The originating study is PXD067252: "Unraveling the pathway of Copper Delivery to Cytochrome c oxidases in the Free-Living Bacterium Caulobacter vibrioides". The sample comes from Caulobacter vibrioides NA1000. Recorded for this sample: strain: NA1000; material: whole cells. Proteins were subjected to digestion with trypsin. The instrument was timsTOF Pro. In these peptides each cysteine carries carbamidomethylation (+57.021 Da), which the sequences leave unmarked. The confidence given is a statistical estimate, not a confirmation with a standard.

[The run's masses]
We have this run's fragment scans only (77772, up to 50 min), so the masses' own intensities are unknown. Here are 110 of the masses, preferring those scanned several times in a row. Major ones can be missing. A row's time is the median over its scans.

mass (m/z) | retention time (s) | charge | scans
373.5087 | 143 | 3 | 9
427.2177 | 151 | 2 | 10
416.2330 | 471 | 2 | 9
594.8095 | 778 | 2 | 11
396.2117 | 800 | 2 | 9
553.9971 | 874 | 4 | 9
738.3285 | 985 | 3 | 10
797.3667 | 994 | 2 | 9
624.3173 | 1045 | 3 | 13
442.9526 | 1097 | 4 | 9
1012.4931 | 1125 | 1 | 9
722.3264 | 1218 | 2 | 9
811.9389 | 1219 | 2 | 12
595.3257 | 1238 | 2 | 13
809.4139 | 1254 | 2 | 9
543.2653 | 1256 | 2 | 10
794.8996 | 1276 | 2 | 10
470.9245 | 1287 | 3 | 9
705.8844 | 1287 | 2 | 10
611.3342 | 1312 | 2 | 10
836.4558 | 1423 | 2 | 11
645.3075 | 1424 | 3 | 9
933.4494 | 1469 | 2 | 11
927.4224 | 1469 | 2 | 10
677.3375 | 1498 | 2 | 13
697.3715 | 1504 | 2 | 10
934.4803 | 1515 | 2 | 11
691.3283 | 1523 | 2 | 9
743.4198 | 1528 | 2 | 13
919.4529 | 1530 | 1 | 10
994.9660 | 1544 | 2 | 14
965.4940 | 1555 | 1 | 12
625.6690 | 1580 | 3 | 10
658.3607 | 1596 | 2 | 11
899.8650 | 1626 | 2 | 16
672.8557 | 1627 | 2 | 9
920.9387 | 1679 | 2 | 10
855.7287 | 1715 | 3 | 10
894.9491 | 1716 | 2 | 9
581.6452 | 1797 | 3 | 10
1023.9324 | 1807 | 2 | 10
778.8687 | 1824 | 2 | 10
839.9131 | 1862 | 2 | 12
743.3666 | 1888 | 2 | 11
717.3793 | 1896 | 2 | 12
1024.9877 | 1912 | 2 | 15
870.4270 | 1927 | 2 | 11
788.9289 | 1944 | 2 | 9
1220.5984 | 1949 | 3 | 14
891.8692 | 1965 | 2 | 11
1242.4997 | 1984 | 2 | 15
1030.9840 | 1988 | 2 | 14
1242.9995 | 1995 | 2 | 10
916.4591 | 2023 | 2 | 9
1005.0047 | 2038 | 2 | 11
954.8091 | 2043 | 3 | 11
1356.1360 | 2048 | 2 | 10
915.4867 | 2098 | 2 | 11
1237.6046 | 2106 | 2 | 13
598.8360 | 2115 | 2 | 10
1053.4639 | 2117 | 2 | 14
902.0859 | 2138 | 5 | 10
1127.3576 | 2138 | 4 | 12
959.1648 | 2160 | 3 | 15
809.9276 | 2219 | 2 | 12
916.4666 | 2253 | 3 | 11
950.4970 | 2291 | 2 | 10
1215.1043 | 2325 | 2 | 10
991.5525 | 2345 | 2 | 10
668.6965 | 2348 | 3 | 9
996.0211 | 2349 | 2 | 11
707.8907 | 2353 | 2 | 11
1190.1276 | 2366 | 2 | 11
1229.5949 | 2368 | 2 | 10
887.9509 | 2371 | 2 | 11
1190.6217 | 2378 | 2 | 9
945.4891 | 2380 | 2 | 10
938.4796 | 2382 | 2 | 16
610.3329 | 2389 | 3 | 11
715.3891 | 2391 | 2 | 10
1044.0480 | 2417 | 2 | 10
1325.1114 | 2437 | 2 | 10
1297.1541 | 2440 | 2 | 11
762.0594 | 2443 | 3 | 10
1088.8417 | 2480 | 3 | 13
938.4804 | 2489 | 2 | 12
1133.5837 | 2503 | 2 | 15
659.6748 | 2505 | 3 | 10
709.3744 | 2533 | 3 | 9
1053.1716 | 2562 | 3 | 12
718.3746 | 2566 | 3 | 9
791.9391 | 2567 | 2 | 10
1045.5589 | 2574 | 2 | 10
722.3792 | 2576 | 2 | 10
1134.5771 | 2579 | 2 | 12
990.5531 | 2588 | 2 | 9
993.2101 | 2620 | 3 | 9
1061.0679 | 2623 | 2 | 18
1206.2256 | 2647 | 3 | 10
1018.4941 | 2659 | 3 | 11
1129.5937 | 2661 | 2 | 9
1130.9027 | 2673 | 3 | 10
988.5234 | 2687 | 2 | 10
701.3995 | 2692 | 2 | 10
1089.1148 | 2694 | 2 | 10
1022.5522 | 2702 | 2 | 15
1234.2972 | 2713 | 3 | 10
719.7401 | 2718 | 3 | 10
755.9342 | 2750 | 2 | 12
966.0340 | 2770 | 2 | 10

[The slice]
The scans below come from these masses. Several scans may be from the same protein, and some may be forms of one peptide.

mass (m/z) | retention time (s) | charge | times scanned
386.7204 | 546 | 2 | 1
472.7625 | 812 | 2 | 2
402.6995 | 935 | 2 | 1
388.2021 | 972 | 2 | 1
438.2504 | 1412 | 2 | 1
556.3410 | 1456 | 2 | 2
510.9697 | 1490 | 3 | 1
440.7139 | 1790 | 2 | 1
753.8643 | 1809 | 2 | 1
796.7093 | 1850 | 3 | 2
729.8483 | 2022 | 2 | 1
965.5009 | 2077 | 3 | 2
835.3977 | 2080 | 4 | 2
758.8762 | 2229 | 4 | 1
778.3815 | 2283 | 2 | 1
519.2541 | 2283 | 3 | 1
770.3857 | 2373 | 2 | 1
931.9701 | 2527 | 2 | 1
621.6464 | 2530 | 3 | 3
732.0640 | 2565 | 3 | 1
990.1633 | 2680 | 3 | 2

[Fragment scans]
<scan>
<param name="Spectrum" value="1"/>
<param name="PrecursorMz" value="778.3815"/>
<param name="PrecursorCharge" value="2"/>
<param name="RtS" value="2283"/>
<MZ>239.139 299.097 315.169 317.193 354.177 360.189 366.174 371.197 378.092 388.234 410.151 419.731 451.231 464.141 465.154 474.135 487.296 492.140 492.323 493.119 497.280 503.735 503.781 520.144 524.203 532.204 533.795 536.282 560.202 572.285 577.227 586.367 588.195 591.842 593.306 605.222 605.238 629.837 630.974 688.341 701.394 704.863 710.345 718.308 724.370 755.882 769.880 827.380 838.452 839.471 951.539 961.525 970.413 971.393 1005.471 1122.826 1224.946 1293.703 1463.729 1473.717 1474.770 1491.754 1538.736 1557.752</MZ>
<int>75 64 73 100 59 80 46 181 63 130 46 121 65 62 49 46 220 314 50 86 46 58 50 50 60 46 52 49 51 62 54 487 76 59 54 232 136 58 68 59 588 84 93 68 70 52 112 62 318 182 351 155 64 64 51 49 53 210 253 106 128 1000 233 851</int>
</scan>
Peak assignments: 317.193 = y3, 378.092 = b3, 388.234 = y4, 419.731 = y8^2+, 451.231 = int HDVV, 464.141 = a4, 474.135 = b4-H2O, 487.296 = y5, 492.140 = b4, 577.227 = a5, 586.367 = y6, 588.195 = b5-NH3, 605.222 = b5, 701.394 = y7, 704.863 = y13^2+, 718.308 = b6, 838.452 = y8, 951.539 = y9, 1005.471 = b9-CH4SO, 1293.703 = y12
First choice: M(+15.99)DDNLLHDVVAAAR
Probability: 99%

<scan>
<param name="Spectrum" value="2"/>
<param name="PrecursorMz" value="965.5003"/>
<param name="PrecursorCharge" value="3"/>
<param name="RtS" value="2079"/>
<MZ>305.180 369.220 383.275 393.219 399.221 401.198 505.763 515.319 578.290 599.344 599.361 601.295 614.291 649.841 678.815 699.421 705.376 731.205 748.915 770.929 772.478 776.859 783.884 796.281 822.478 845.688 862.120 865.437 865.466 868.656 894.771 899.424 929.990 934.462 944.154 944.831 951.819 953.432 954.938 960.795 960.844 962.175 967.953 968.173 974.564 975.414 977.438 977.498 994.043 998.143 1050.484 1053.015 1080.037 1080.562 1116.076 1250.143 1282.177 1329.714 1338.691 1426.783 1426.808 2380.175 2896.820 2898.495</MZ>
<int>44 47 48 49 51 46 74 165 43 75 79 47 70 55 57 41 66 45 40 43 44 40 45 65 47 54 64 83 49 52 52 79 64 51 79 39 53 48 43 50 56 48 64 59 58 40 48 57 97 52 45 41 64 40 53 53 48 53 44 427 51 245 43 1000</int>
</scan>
Peak assignments: 305.180 = y3, 399.221 = b4, 515.319 = y5, 599.344 = b6, 614.291 = b11^2+, 705.376 = y13-NH3^2+, 865.437 = b8, 894.771 = y24^3+, 1080.037 = y19^2+, 1329.714 = y12, 1426.783 = y13, 2380.175 = b21
First choice: LVADTVHEQM(+15.99)SQLPPTTRPFDPITGK
Probability: 90%

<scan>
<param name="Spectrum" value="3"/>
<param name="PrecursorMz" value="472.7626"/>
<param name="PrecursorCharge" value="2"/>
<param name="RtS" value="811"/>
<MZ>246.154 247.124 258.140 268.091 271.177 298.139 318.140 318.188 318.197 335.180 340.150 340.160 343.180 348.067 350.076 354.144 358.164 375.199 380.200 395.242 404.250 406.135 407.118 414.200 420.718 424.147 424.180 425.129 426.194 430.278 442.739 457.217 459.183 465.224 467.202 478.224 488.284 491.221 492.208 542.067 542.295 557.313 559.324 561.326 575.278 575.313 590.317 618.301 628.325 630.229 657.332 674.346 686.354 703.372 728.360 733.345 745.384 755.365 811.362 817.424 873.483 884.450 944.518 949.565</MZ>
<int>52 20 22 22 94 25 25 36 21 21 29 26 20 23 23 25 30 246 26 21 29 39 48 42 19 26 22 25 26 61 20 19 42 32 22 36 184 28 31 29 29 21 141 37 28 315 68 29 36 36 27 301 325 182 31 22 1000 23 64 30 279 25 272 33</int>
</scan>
Peak assignments: 246.154 = y2, 271.177 = b3, 340.150 = int DEL-H2O, 358.164 = int DEL, 430.278 = y4, 542.295 = y5-NH3, 559.324 = y5, 628.325 = b6, 657.332 = y6-NH3, 674.346 = y6, 728.360 = y7-NH3, 745.384 = y7, 873.483 = y8, 944.518 = precursor
First choice: AKADELAAR
Probability: 99%
Likely co-fragmented peptide: ENQSLEAR (2+), giving 375.199 = y3, 459.183 = b4, 488.284 = y4, 575.313 = y5, 703.372 = y6

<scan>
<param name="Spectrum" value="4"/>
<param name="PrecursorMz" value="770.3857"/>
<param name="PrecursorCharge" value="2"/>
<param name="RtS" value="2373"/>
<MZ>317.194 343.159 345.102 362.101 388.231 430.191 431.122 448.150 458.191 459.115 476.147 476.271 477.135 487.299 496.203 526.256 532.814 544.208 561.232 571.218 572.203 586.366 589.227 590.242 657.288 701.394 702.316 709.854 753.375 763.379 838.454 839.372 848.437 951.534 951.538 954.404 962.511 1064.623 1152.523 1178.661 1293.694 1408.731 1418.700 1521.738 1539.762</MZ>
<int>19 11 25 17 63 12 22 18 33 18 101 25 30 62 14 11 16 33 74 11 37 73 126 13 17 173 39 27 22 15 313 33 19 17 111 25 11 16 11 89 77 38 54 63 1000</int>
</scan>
Against scan 1, this peptide measures about 15.99 Da lighter. Shared peaks include scan 1's y3, y4, y5, y6, y7, y8, y9 and y12. Shifted by that mass: scan 1's b3 to 362.101, b4 to 476.147, b5 to 589.227, b6 to 702.316.
Peak assignments: 317.194 = y3, 343.159 = int DNL, 345.102 = int DDN, 362.101 = b3, 388.231 = y4, 448.150 = a4, 458.191 = int DDNL, 459.115 = b4-NH3, 476.147 = b4, 476.271 = y9^2+, 487.299 = y5, 532.814 = y10^2+, 561.232 = a5, 571.218 = b5-H2O, 572.203 = b5-NH3, 586.366 = y6, 589.227 = b5, 701.394 = y7, 702.316 = b6, 838.454 = y8, 839.372 = b7, 951.538 = y9, 954.404 = b8, 1064.623 = y10, 1152.523 = b10, 1178.661 = y11, 1293.694 = y12, 1408.731 = y13, 1539.762 = precursor
First choice: MDDNLLHDVVAAAR
Probability: 99%

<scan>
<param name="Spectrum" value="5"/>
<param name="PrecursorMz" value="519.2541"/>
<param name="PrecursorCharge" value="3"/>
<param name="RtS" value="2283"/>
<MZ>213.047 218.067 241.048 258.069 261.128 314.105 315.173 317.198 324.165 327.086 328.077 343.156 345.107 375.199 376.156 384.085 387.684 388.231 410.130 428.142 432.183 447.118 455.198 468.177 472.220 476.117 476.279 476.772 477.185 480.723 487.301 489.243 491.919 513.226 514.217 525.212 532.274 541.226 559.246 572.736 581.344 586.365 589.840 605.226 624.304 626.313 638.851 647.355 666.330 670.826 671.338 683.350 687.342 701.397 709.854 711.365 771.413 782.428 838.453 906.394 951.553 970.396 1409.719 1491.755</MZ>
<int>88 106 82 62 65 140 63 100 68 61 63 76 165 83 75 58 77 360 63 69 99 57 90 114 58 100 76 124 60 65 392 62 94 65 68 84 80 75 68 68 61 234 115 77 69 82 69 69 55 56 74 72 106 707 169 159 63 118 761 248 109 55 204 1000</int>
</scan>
Same neutral mass as scan 1, at another charge and at about the same time. The peaks in common include scan 1's b5, y3, y4, y5, y6, y7, y8 and y9.
Peak assignments: 317.198 = y3, 345.107 = int DDN, 388.231 = y4, 428.142 = b4-CH4SO, 476.279 = y9^2+, 477.185 = b8-NH3^2+, 487.301 = y5, 541.226 = b5-CH4SO, 586.365 = y6, 589.840 = y11^2+, 605.226 = b5, 647.355 = y12^2+, 701.397 = y7, 838.453 = y8, 906.394 = b8-CH4SO, 951.553 = y9, 970.396 = b8
First choice: M(+15.99)DDNLLHDVVAAAR
Probability: 99%

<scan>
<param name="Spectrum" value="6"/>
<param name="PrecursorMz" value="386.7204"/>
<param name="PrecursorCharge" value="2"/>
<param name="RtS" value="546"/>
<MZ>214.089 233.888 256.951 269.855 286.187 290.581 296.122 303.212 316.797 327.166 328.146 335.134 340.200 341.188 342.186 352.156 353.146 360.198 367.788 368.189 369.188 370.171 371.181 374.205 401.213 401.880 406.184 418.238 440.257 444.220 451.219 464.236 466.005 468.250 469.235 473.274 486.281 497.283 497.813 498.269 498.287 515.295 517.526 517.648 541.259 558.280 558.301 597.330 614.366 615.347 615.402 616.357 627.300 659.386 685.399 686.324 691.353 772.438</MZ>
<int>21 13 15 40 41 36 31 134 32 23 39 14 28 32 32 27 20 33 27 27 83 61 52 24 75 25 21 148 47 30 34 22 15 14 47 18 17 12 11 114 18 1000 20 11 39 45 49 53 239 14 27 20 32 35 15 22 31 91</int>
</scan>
Peak assignments: 286.187 = y2-NH3, 303.212 = y2, 369.188 = int PDR, 401.213 = y3-NH3, 418.238 = y3, 497.283 = y4-H2O, 498.269 = y4-NH3, 515.295 = y4, 597.330 = y5-NH3, 614.366 = y5, 685.399 = y6
First choice: SAVPDRK
Probability: 99%

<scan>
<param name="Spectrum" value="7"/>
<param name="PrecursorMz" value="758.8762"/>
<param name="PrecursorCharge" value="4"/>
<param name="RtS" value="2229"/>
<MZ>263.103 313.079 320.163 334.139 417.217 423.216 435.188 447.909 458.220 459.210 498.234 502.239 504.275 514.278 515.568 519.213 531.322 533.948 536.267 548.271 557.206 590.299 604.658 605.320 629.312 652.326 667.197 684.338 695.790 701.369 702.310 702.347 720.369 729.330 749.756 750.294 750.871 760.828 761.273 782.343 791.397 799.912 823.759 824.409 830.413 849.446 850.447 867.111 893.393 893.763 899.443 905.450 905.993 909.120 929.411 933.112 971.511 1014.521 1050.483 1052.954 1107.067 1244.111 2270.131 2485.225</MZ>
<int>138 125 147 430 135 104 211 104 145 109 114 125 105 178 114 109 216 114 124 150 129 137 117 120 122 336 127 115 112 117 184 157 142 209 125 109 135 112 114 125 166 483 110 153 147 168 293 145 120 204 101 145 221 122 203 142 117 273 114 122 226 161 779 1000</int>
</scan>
Peak assignments: 320.163 = b3, 334.139 = int AFD, 435.188 = b4, 447.909 = y11^3+, 459.210 = int ESEL, 514.278 = y8^2+, 531.322 = y4, 548.271 = b5, 791.397 = y14-NH3^2+, 799.912 = y14^2+, 849.446 = y15^2+, 905.993 = y16^2+, 1107.067 = y20^2+, 2270.131 = y21, 2485.225 = y23
First choice: TAFDLSQGGESELVEAGKGEYYAVKVER
Probability: 90%

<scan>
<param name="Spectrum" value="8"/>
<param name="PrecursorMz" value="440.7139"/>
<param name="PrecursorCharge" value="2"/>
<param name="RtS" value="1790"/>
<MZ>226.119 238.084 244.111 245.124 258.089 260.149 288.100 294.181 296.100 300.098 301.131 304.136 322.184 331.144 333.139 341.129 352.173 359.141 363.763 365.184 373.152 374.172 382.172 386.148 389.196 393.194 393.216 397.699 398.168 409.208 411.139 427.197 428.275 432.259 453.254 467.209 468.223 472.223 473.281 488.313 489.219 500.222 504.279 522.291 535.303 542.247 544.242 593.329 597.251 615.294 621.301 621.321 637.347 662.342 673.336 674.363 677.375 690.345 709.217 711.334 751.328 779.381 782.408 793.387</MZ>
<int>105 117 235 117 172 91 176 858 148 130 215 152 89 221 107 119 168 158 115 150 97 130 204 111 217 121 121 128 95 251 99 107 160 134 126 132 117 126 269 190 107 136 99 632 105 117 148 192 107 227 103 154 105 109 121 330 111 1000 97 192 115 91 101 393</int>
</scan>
Peak assignments: 288.100 = b3, 294.181 = y2, 331.144 = a4, 341.129 = b4-H2O, 359.141 = b4, 409.208 = y3, 472.223 = b5, 504.279 = y4-H2O, 522.291 = y4, 593.329 = y5, 662.342 = y6, 793.387 = y7
First choice: SMS(-18.01)AIDFK
Probability: 65%
Alternative assignments: S(-18.01)MSAIDFK, 25%
These differ only in where the modification sits.

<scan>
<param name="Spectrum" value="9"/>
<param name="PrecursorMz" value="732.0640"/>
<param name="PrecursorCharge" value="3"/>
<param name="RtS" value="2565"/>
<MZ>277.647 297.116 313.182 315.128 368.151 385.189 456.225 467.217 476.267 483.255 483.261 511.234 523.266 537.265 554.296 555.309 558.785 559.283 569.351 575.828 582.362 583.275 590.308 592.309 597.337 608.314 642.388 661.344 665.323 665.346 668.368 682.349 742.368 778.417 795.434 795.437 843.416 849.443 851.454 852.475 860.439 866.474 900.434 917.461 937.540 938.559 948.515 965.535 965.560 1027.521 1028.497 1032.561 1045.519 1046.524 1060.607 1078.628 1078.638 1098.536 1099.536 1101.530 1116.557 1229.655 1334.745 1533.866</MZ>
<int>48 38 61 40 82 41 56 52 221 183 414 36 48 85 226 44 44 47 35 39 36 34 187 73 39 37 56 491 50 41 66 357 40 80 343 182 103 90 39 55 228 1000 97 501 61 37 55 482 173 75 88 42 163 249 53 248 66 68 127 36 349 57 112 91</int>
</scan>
Peak assignments: 476.267 = y4, 483.255 = b5, 523.266 = y10^2+, 537.265 = b6-NH3, 554.296 = b6, 558.785 = y11^2+, 559.283 = y11^2+ isotope, 590.308 = y5, 661.344 = y6, 665.323 = b7-NH3, 682.349 = b7, 778.417 = b8-NH3, 795.437 = b8, 843.416 = y8-NH3, 849.443 = b9-NH3, 860.439 = y8, 866.474 = b9, 900.434 = y9-NH3, 917.461 = y9, 948.515 = b10-NH3, 965.535 = b10, 1028.497 = y10-NH3, 1045.519 = y10, 1060.607 = b11-H2O, 1078.628 = b11, 1099.536 = y11-NH3, 1116.557 = y11, 1229.655 = y12, 1334.745 = b14, 1533.866 = b16
First choice: PTANVAQIAVLAQGQAANGLMR
Probability: 99%

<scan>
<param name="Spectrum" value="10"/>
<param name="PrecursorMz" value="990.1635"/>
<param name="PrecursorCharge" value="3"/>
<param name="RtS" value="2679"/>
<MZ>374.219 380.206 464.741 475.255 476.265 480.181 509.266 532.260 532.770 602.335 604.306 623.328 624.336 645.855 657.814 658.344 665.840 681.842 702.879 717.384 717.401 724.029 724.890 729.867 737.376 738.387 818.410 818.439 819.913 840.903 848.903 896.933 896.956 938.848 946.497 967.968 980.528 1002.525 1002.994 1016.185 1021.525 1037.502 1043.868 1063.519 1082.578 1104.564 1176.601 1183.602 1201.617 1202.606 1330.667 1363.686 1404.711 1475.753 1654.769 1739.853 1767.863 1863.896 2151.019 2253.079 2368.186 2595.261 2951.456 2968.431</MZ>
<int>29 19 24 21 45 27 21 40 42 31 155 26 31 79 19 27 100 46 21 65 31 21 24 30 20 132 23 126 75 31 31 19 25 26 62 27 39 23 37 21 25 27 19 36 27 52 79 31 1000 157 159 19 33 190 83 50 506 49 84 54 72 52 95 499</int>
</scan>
Peak assignments: 374.219 = y3, 464.741 = y8-H2O^2+, 475.255 = y4, 476.265 = b5, 509.266 = y9^2+, 532.260 = b10^2+, 604.306 = y5, 623.328 = b6, 665.840 = y12^2+, 717.384 = y6, 738.387 = b14^2+, 818.439 = y7, 819.913 = b15^2+, 896.933 = y16^2+, 946.497 = y8, 1002.994 = b19-H2O^2+, 1063.519 = b10, 1104.564 = y10, 1176.601 = b11, 1183.602 = y11-H2O, 1201.617 = y11, 1330.667 = y12, 1404.711 = b13, 1475.753 = b14, 1739.853 = a16, 1767.863 = b16, 2151.019 = b20, 2595.261 = b24
First choice: LAHGPFPDLDLIDAYEPSAQTLETQAR
Probability: 99%

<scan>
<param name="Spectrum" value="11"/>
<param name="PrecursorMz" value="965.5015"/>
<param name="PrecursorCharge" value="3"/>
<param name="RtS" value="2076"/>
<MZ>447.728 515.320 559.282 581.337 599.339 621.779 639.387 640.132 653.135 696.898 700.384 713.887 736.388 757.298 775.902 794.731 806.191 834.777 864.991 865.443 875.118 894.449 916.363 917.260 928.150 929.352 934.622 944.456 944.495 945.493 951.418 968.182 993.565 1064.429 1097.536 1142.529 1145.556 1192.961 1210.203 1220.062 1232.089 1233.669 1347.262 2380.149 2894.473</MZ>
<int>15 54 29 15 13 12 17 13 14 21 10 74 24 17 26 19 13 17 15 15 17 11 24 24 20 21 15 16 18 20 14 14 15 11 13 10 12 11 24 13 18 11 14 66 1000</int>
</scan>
The same precursor as scan 2 and at about the same time. Shared peaks include scan 2's b6, b8, b21 and y5.
Peak assignments: 515.320 = y5, 581.337 = b6-H2O, 599.339 = b6, 713.887 = y13^2+, 736.388 = b7, 865.443 = b8, 2380.149 = b21, 2894.473 = precursor
First choice: LVADTVHEQM(+15.99)SQLPPTTRPFDPITGK
Probability: 60%
Alternative assignments: another sequence or form, 40%

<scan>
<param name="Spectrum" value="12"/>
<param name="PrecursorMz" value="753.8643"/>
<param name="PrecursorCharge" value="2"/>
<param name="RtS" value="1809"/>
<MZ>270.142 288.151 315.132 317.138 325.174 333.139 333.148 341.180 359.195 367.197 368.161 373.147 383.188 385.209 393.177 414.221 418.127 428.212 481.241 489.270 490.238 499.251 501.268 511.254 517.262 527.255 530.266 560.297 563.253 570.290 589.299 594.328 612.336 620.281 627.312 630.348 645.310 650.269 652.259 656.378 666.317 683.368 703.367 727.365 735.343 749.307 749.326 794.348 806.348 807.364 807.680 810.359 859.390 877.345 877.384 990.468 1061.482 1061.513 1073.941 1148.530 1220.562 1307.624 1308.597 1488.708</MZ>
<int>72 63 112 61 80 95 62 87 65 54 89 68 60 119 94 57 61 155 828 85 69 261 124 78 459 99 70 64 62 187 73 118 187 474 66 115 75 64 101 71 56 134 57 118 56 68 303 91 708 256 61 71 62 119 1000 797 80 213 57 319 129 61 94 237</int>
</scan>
Peak assignments: 270.142 = b3-H2O, 288.151 = b3, 315.132 = int AGEG, 341.180 = b4-H2O, 359.195 = b4, 428.212 = b5-H2O, 489.270 = a6, 499.251 = b6-H2O, 517.262 = b6, 563.253 = y5, 612.336 = b7-H2O, 620.281 = y6, 630.348 = b7, 683.368 = b8-H2O, 749.326 = y7, 806.348 = y8, 877.384 = y9, 990.468 = y10, 1061.513 = y11, 1148.530 = y12
First choice: SISASAIAGEGAGMER
Probability: 99%

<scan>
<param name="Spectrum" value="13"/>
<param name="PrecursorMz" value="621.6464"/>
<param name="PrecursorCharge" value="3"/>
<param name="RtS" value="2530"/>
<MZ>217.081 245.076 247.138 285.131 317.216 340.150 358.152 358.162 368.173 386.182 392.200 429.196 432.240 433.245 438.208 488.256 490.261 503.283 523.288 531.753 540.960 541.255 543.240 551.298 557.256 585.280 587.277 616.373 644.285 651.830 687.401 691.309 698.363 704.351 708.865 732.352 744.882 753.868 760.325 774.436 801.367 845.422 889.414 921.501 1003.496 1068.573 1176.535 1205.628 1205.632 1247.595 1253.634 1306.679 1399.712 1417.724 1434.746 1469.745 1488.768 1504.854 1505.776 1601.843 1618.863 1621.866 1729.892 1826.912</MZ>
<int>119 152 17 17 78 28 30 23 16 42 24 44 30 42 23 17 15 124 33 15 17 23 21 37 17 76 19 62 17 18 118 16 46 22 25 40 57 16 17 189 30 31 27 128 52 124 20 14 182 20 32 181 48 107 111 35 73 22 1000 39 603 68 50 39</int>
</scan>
Peak assignments: 217.081 = a2, 245.076 = b2, 317.216 = y3, 340.150 = b3-H2O, 358.162 = b3, 368.173 = int THF-H2O, 386.182 = int THF, 429.196 = b4, 432.240 = y4, 438.208 = int AQTH, 503.283 = y5, 557.256 = b5, 616.373 = y6, 687.401 = y7, 708.865 = y13-H2O^2+, 744.882 = y14-NH3^2+, 774.436 = y8, 921.501 = y9, 1068.573 = y10, 1176.535 = b10, 1205.632 = y11, 1306.679 = y12, 1417.724 = y13-NH3, 1434.746 = y13, 1488.768 = y14-NH3, 1505.776 = y14, 1601.843 = y15-NH3, 1618.863 = y15, 1729.892 = y16-H2O
First choice: DEIAQTHFFSAIADGLK
Probability: 99%

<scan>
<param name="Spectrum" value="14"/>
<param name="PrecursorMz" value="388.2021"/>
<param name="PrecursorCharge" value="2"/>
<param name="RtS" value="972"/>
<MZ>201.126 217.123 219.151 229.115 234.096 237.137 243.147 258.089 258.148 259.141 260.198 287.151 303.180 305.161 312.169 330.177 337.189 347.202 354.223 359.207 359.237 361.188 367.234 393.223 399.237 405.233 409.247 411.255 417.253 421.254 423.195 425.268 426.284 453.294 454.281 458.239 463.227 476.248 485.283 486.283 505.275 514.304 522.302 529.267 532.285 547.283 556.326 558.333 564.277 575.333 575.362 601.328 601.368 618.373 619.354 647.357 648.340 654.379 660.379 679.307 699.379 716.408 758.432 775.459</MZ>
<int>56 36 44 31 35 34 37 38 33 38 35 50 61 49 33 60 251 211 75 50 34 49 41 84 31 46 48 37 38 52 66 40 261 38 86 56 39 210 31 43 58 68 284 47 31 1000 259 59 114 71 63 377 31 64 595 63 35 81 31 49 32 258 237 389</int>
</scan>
Peak assignments: 201.126 = a2, 229.115 = b2, 259.141 = y2-NH3, 330.177 = y3-NH3, 347.202 = y3, 458.239 = y4-H2O, 476.248 = y4, 529.267 = y5-H2O, 547.283 = y5, 660.379 = y6
First choice: DLAEATR
Probability: 95%

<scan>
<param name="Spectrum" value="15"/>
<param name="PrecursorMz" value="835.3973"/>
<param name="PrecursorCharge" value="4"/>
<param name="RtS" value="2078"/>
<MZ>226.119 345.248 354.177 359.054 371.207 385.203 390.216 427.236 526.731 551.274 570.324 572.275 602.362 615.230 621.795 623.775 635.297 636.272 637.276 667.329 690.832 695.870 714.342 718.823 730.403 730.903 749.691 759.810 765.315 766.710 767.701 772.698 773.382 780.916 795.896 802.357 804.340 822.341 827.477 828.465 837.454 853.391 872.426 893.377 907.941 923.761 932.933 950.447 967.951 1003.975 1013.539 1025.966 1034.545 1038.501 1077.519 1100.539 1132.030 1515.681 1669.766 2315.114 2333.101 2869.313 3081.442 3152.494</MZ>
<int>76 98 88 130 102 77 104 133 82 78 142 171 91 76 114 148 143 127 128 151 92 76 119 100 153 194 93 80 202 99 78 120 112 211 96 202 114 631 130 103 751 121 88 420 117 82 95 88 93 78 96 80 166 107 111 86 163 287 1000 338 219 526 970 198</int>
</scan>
Peak assignments: 371.207 = b3, 572.275 = y6-CH4SO, 621.795 = b12^2+, 635.297 = b19^3+, 636.272 = y6, 765.315 = y7, 773.382 = b7, 822.341 = y8, 893.377 = y9, 2315.114 = b24-H2O, 2333.101 = b24, 2869.313 = y30, 3081.442 = y32, 3152.494 = y33
First choice: WALVTSDGFHGAHAATGHSISASAIAGEGAGM(+15.99)ER
Probability: 90%

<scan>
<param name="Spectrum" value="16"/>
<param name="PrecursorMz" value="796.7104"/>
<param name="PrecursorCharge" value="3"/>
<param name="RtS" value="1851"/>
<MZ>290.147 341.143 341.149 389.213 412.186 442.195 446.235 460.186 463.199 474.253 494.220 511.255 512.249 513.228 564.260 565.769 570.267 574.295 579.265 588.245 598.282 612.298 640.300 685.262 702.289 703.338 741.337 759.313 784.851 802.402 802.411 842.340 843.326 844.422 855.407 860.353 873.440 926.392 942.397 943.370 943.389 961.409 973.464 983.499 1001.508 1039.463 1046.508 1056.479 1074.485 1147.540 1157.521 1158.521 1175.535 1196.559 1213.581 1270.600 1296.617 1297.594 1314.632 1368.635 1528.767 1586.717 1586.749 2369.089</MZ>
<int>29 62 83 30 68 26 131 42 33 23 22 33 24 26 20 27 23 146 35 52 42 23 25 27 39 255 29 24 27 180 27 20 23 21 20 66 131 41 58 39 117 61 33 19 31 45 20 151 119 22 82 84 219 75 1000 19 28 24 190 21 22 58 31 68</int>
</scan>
Peak assignments: 290.147 = y2, 341.143 = int PDQ, 389.213 = y3, 412.186 = int PDQA, 442.195 = int TPDQ, 446.235 = y4, 460.186 = b4, 511.255 = int PDQAV, 574.295 = y5, 588.245 = b5, 598.282 = y11-H2O^2+, 685.262 = b6-NH3, 702.289 = b6, 703.338 = y6, 759.313 = b7, 802.402 = y7, 842.340 = b8-H2O, 843.326 = b8-NH3, 860.353 = b8, 873.440 = y8, 943.389 = b9-H2O, 961.409 = b9, 983.499 = y9-H2O, 1001.508 = y9, 1056.479 = b10-H2O, 1074.485 = b10, 1147.540 = a11, 1157.521 = b11-H2O, 1158.521 = b11-NH3, 1175.535 = b11, 1196.559 = y11-NH3, 1213.581 = y11, 1296.617 = y12-H2O, 1297.594 = y12-NH3, 1314.632 = y12, 1528.767 = y14, 1586.717 = b15
First choice: AMEQQNGTTLTPDQAVEQGVDR
Probability: 99%

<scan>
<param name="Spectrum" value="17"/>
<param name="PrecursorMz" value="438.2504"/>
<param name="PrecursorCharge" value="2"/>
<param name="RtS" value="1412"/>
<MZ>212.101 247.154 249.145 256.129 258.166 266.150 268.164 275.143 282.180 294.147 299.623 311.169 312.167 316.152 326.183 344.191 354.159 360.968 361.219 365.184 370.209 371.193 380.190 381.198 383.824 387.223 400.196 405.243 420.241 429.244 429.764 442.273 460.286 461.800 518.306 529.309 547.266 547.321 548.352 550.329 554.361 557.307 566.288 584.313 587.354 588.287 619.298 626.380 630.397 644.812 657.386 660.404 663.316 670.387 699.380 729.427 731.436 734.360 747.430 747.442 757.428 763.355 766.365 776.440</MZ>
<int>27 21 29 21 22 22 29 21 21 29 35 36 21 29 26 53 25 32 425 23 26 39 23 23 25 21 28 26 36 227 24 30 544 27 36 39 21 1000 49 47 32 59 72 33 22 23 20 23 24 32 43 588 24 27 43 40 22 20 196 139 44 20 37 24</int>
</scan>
Peak assignments: 311.169 = b3-H2O, 344.191 = y3-NH3, 361.219 = y3, 387.223 = int SLSV, 429.244 = precursor-H2O^2+, 442.273 = y4-H2O, 460.286 = y4, 529.309 = y5-H2O, 547.321 = y5, 660.404 = y6, 729.427 = y7-H2O, 747.442 = y7
First choice: QSLSVSVR
Probability: 99%

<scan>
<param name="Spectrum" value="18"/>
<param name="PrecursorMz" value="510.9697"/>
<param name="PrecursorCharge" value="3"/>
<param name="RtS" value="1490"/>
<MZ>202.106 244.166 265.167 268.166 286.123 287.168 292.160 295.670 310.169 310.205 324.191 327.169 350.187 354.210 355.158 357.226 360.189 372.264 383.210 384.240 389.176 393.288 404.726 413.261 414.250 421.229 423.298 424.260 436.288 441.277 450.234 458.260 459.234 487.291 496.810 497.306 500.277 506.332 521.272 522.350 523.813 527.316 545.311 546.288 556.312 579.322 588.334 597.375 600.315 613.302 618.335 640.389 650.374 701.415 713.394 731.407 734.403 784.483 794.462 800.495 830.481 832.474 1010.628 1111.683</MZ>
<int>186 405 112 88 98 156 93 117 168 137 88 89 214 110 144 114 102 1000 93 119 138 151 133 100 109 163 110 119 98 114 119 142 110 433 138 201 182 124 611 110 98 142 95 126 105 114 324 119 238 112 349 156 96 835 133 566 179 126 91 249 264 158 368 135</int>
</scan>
Peak assignments: 202.106 = b4-NH3^2+, 244.166 = y2, 372.264 = y3, 423.298 = int PLVL, 450.234 = int YGKT, 458.260 = int LTDK, 487.291 = y4, 496.810 = y9-H2O^2+, 497.306 = y9-NH3^2+, 521.272 = b5, 588.334 = y5, 600.315 = b6-H2O, 618.335 = b6, 640.389 = y12-NH3^2+, 701.415 = y6, 713.394 = b7-H2O, 731.407 = b7, 800.495 = y7, 830.481 = b8, 1010.628 = y9, 1111.683 = y10
First choice: AYGKTPLVLTDKPK
Probability: 99%

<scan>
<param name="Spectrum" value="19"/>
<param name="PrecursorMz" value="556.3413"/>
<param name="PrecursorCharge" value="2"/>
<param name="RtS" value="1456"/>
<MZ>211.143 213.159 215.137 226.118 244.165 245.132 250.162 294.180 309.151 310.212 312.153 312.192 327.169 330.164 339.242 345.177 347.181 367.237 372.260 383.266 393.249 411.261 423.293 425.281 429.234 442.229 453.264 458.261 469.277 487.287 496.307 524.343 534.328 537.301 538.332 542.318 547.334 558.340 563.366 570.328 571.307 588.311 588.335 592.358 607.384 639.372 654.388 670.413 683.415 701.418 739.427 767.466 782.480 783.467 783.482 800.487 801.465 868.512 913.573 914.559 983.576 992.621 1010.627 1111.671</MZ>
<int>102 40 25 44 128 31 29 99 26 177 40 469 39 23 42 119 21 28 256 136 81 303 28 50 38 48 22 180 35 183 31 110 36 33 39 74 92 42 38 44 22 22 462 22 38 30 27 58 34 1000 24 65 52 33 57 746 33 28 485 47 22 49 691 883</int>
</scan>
Against scan 18, the neutral mass is about 419.22 Da lighter. The peaks in common include scan 18's y2, y3, y4, y5, y6, y7 and y9. Shifted by that mass: that scan's b7 to 312.192 (b3 here), b8 to 411.261 (b4 here).
Peak assignments: 211.143 = int PL, 213.159 = int LV, 215.137 = int LT, 244.165 = y2, 294.180 = b3-H2O, 310.212 = int PLV, 312.153 = int LTD-H2O, 312.192 = b3, 330.164 = int LTD, 345.177 = int TDK, 372.260 = y3, 383.266 = a4, 393.249 = b4-H2O, 411.261 = b4, 423.293 = int PLVL, 429.234 = int VLTD, 442.229 = int TDKP, 458.261 = int LTDK, 469.277 = y4-H2O, 487.287 = y4, 524.343 = b5, 547.334 = precursor-H2O^2+, 570.328 = y5-H2O, 571.307 = y5-NH3, 588.335 = y5, 607.384 = b6-H2O, 639.372 = int PLVLTD, 701.418 = y6, 782.480 = y7-H2O, 783.467 = y7-NH3, 800.487 = y7, 868.512 = b8, 913.573 = y8, 992.621 = y9-H2O, 1010.627 = y9, 1111.671 = precursor
First choice: TPLVLTDKPK
Probability: 99%

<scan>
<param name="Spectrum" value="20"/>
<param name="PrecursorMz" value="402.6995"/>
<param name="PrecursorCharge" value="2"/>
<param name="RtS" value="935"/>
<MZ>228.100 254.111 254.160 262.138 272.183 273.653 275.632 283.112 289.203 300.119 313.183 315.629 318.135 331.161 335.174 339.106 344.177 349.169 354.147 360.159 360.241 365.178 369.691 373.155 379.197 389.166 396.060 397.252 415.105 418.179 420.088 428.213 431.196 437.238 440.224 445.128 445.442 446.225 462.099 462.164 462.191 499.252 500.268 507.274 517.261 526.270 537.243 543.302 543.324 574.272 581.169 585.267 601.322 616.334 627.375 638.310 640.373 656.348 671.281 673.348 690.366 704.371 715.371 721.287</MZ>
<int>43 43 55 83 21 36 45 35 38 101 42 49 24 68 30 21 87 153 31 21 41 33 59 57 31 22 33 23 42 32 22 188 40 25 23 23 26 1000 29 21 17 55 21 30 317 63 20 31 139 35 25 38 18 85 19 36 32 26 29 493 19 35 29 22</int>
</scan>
Peak assignments: 262.138 = y2, 300.119 = int PSD, 331.161 = y3-H2O, 349.169 = y3, 428.213 = y4-H2O, 446.225 = y4, 499.252 = y5-H2O, 517.261 = y5, 616.334 = y6, 673.348 = y7
First choice: MGVAPSDK
Probability: 99%

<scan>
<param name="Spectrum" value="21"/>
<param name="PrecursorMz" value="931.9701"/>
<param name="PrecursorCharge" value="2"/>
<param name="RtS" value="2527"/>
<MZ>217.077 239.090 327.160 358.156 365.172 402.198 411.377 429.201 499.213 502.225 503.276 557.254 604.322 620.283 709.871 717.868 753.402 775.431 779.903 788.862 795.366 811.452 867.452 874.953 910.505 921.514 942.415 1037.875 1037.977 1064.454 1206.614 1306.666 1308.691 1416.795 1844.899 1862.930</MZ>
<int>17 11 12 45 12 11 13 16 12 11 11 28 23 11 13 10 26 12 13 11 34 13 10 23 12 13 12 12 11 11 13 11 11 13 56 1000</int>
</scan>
Same neutral mass as scan 13, at another charge and at about the same time. Shared peaks include that scan's b3, b4, b5, y5, y9 and y12.
Peak assignments: 217.077 = a2, 358.156 = b3, 429.201 = b4, 503.276 = y5, 557.254 = b5, 717.868 = y13^2+, 753.402 = y14^2+, 795.366 = b7, 921.514 = y9, 942.415 = b8, 1306.666 = y12
First choice: DEIAQTHFFSAIADGLK
Probability: 90%

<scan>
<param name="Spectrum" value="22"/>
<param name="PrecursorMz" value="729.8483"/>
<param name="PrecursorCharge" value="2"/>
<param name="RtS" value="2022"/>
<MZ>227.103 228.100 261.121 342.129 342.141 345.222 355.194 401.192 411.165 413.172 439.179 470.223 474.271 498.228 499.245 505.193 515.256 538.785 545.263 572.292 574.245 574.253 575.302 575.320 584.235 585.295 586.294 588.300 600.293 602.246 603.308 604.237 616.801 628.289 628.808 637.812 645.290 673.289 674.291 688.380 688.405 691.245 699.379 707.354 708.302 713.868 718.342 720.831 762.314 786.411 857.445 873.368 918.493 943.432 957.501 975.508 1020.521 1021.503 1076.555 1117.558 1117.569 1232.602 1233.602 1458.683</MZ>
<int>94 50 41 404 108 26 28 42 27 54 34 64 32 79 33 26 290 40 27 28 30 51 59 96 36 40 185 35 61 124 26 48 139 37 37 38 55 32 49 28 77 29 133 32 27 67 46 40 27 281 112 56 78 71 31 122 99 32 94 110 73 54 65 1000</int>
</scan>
Peak assignments: 227.103 = b2, 342.129 = b3, 439.179 = b4, 498.228 = y4-NH3, 505.193 = int EDPY, 515.256 = y4, 574.253 = a5, 584.235 = b5-H2O, 586.294 = y5, 602.246 = b5, 616.801 = y11^2+, 645.290 = a6, 673.289 = b6, 699.379 = y6, 720.831 = precursor-H2O^2+, 786.411 = y7, 857.445 = y8, 1020.521 = y9, 1117.569 = y10, 1232.602 = y11, 1233.602 = y11 isotope, 1458.683 = precursor
First choice: PEDPYASLAPQDR
Probability: 99%

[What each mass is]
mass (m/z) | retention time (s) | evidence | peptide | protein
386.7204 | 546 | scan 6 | SAVPDRK | Parvulin-like PPIase (A0A0H3C975)
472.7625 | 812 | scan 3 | AKADELAAR | Parvulin-like PPIase (A0A0H3C975)
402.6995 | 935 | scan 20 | MGVAPSDK | Parvulin-like PPIase (A0A0H3C975)
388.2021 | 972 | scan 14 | DLAEATR | Parvulin-like PPIase (A0A0H3C975)
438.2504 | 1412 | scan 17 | QSLSVSVR | Zn-dependent protease family protein (A0A0H3C495)
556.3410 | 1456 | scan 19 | TPLVLTDKPK | Parvulin-like PPIase (A0A0H3C975)
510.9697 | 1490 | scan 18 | AYGKTPLVLTDKPK | Parvulin-like PPIase (A0A0H3C975)
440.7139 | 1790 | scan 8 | SMS(-18.01)AIDFK (site uncertain) | Parvulin-like PPIase (A0A0H3C975)
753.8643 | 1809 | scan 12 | SISASAIAGEGAGMER | Zn-dependent protease family protein (A0A0H3C495)
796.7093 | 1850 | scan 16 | AMEQQNGTTLTPDQAVEQGVDR | Parvulin-like PPIase (A0A0H3C975)
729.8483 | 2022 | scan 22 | PEDPYASLAPQDR | Zn-dependent protease family protein (A0A0H3C495)
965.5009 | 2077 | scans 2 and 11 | LVADTVHEQM(+15.99)SQLPPTTRPFDPITGK | Parvulin-like PPIase (A0A0H3C975)
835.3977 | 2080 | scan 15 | WALVTSDGFHGAHAATGHSISASAIAGEGAGM(+15.99)ER | Zn-dependent protease family protein (A0A0H3C495)
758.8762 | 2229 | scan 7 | TAFDLSQGGESELVEAGKGEYYAVKVER | Parvulin-like PPIase (A0A0H3C975)
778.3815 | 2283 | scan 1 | M(+15.99)DDNLLHDVVAAAR | Zn-dependent protease family protein (A0A0H3C495)
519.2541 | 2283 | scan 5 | M(+15.99)DDNLLHDVVAAAR | Zn-dependent protease family protein (A0A0H3C495)
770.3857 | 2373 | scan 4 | MDDNLLHDVVAAAR | Zn-dependent protease family protein (A0A0H3C495)
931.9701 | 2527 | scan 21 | DEIAQTHFFSAIADGLK | Parvulin-like PPIase (A0A0H3C975)
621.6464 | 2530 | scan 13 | DEIAQTHFFSAIADGLK | Parvulin-like PPIase (A0A0H3C975)
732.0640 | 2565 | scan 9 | PTANVAQIAVLAQGQAANGLMR | Parvulin-like PPIase (A0A0H3C975)
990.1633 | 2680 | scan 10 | LAHGPFPDLDLIDAYEPSAQTLETQAR | Zn-dependent protease family protein (A0A0H3C495)

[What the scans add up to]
- Scans 1, 4, 5, 10, 12, 15, 17 and 22: 6 peptides of Zn-dependent protease family protein (CCNA_00311, A0A0H3C495). These scans cover residues 1-14, 29-36, 89-128 and 155-188 of its 443 residues.
- Scans 2, 3, 6, 7, 8, 9, 13, 14, 16, 18, 19, 20 and 21: 12 peptides of Parvulin-like PPIase (CCNA_01971, A0A0H3C975). These scans cover residues 49-56, 65-86, 105-138, 164-180, 309-329, 444-471, 502-510 and 586-614 of its 654 residues. Scan 11 may belong here too.